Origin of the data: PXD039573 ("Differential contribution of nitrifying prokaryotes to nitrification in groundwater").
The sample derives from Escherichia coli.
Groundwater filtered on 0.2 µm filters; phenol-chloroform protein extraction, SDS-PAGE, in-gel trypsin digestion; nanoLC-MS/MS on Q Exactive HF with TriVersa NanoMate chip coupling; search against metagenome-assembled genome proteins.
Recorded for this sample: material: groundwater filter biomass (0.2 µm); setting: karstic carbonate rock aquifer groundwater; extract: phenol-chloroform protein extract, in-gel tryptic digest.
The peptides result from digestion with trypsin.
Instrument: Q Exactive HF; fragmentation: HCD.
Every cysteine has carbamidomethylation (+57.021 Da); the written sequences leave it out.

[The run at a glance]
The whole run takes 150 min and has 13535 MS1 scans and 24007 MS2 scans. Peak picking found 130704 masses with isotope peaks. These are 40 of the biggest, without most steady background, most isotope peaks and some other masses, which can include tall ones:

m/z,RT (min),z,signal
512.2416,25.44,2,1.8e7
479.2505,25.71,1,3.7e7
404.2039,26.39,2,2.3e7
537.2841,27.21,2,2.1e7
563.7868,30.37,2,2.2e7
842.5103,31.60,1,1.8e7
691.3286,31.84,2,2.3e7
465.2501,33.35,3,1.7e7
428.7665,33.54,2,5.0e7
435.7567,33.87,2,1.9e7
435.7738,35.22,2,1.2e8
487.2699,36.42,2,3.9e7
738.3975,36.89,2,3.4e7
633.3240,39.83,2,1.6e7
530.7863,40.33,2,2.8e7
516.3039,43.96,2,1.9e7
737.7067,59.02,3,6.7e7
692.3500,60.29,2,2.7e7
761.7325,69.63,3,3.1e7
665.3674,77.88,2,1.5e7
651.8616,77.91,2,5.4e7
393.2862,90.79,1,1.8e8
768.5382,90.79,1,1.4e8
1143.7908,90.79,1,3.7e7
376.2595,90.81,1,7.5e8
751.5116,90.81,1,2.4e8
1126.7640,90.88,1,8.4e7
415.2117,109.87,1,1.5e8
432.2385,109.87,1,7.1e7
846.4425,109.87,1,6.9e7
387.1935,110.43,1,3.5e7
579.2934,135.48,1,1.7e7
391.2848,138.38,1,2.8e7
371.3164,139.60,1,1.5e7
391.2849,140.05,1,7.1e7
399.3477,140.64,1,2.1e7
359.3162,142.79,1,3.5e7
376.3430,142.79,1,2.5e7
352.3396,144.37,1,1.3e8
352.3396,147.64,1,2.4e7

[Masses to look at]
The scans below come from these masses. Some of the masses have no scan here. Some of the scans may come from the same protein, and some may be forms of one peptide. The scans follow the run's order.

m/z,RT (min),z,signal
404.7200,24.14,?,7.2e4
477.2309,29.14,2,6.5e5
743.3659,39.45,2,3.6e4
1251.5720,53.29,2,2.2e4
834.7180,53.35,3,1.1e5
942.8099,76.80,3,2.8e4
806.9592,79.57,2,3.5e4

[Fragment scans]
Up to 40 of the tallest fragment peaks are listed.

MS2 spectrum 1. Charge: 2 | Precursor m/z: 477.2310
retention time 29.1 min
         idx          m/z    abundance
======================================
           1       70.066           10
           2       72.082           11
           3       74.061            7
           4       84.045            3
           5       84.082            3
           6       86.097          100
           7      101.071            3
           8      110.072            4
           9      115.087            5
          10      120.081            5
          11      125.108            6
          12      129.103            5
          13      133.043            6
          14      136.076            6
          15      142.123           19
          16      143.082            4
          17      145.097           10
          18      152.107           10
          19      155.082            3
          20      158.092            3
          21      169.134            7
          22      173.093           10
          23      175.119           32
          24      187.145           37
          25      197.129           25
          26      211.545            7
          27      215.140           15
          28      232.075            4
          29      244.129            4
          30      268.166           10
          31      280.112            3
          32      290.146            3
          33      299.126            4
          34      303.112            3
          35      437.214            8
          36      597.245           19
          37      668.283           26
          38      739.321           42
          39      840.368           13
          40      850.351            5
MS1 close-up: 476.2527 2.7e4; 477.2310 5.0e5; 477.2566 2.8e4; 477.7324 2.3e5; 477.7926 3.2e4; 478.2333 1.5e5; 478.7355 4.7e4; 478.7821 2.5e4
Peaks accounted for:
175.12 y1
290.15 y2
437.21 y3
597.25 y4
299.13 y4 2+
668.28 y5
739.32 y6
840.37 y7
215.14 b2
158.09 y1-NH3
197.13 b2-H2O
268.17 b3-H2O
187.15 a2
115.09 internal AA-CO
143.08 internal AA
145.10 internal TA-CO
155.08 internal TA-H2O
173.09 internal TA
232.08 internal AC
244.13 internal TAA
303.11 internal AAC
74.06 Imm-T
86.10 Imm-L/I
120.08 Imm-F
133.04 Imm-C(cam)
Suggested sequence: LTAACFDR
Confidence: almost certain, 99%
From: Beta-galactosidase (lacZ, P00722, Escherichia coli)

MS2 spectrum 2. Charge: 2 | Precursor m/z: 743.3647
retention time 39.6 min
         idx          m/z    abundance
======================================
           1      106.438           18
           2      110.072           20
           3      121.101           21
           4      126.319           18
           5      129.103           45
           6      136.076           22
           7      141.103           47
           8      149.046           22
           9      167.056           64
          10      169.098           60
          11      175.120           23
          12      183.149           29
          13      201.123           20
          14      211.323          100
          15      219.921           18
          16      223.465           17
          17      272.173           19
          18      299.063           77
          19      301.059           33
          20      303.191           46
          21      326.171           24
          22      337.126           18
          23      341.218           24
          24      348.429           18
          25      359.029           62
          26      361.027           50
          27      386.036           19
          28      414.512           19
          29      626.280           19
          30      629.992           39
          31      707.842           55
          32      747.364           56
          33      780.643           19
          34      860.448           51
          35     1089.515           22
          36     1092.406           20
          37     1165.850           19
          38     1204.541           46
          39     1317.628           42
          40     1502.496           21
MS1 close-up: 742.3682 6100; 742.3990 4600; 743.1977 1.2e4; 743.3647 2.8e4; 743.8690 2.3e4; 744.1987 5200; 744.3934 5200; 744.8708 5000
Peaks accounted for:
175.12 y1
747.36 y7
860.45 y8
1089.52 y10
1204.54 y11
1317.63 y12
707.84 y13 2+
169.10 b2
626.28 b6
141.10 a2
326.17 internal PLD
Suggested sequence: APLDNDIGVSEAT[Formyl]R
Confidence: about even, 50%
Other possibilities: APLDNDIGVS[Formyl]EATR - less likely, 35%
From: Beta-galactosidase (lacZ, P00722, Escherichia coli)

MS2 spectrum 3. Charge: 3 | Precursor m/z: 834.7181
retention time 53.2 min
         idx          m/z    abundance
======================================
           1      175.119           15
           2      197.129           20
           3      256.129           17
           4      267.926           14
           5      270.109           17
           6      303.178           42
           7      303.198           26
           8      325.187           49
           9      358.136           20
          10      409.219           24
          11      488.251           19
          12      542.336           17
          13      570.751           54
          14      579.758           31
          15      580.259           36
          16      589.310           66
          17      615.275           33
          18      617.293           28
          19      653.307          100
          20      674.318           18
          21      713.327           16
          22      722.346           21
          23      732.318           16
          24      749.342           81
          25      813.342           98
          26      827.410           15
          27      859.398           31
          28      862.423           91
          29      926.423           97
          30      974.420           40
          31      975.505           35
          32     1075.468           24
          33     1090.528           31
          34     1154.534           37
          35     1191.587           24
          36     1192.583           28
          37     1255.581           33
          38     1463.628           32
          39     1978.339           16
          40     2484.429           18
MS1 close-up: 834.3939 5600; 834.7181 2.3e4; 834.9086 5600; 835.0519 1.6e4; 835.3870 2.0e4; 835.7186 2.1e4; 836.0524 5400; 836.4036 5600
Peaks accounted for:
175.12 y1
409.22 y3
653.31 y5
813.34 y6
926.42 y7
1154.53 y9
1255.58 y10
197.13 b2
325.19 b3
488.25 b4
617.29 b5
674.32 b6
859.40 b9
974.42 b10
1075.47 b11
1463.63 b15
589.31 y5-CH4SO
749.34 y6-CH4SO
862.42 y7-CH4SO
975.51 y8-CH4SO
1191.59 y10-CH4SO
713.33 b7-H2O
1192.58 y10-CH4SO 13C
Suggested sequence: PVQYEGGGADTTATDIICPM[Oxidation]YAR
Confidence: almost certain, 98%
From: Beta-galactosidase (lacZ, P00722, Escherichia coli)

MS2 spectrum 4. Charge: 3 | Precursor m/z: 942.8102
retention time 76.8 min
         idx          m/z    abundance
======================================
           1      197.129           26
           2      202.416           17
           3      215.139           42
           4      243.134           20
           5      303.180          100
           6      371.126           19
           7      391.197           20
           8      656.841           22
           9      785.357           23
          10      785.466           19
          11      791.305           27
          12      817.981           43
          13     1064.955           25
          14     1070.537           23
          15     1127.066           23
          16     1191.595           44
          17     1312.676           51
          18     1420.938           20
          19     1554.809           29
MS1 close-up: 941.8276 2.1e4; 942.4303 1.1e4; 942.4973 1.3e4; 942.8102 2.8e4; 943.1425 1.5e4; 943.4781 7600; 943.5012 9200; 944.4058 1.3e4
Peaks accounted for:
1312.68 y11
656.84 y11 2+
1554.81 y13
1070.54 y18 2+
1127.07 y19 2+
1191.60 y20 2+
243.13 b2
215.14 a2
Suggested sequence: ELTTEIDNNIEQ[Deamidated]ISSYKSEITELR
Confidence: about even, 50%
Other possibilities: ELTTEIDNN[Deamidated]IEQISSYKSEITELR - less likely, 15%; ELTTEIDN[Deamidated]NIEQISSYKSEITELR - less likely, 15%

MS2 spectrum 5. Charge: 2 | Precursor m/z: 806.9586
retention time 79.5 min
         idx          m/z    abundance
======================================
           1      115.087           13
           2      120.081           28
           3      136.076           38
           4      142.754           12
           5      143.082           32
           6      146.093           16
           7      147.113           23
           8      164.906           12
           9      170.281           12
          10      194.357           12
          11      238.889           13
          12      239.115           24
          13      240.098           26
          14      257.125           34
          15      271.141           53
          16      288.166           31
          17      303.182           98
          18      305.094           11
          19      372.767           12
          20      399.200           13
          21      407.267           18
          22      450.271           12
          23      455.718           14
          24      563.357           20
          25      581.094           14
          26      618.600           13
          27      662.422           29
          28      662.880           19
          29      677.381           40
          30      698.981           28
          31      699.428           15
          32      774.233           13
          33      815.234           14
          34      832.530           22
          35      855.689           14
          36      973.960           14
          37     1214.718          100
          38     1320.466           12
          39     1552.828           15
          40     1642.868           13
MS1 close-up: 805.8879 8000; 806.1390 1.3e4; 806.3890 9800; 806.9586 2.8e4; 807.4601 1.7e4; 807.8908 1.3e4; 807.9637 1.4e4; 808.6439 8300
Peaks accounted for:
147.11 y1
407.27 y3
563.36 y5
662.42 y6
832.53 y8
1214.72 y12
143.08 b2
271.14 b3
399.20 b4
662.88 y13-H2O 2+
115.09 a2
120.08 Imm-F
Suggested sequence: AAQQPDGLAVVGVFLK
Confidence: almost certain, 99%
From: Carbonic anhydrase 2 (CA2, P00921, Bos taurus), a common contaminant

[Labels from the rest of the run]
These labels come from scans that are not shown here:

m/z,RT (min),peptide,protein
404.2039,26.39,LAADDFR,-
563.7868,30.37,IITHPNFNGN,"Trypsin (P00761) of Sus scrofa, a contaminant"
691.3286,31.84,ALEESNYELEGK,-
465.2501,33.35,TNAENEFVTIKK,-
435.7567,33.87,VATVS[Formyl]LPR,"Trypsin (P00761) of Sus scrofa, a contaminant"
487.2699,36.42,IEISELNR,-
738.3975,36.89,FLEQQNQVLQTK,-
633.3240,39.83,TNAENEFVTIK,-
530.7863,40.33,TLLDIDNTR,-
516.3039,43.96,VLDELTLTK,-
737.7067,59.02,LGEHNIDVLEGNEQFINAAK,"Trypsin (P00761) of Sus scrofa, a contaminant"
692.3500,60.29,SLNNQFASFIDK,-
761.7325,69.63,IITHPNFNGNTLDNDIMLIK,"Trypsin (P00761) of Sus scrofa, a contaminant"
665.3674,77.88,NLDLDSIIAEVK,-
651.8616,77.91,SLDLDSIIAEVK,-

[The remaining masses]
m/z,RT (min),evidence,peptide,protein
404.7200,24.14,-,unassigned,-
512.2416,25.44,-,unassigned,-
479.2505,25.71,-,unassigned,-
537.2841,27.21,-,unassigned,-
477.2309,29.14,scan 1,LTAACFDR,lacZ
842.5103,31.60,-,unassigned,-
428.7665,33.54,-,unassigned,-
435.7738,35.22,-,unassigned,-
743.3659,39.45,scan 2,APLDNDIGVSEAT[Formyl]R (site uncertain),lacZ
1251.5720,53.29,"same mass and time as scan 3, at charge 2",PVQYEGGGADTTATDIICPM[Oxidation]YAR,lacZ
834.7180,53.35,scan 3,PVQYEGGGADTTATDIICPM[Oxidation]YAR,lacZ
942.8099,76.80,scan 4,ELTTEIDNNIEQ[Deamidated]ISSYKSEITELR (site uncertain),-
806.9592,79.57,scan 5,AAQQPDGLAVVGVFLK,"CA2 of Bos taurus, a contaminant"
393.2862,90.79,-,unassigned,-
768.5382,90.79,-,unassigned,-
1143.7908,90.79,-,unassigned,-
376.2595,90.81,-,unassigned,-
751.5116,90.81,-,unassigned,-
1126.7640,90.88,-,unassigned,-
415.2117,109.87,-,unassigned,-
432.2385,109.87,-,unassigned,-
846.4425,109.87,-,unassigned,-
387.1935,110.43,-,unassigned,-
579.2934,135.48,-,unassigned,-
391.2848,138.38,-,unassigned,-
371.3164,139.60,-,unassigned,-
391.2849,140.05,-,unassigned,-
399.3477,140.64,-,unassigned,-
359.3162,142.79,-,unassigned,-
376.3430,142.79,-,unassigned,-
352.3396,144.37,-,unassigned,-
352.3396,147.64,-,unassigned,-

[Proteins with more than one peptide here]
- Scans 1, 2 and 3: 3 peptides of Beta-galactosidase (lacZ, P00722, Escherichia coli). These scans cover residues 484-506, 788-801 and 911-918 of its 1024 residues.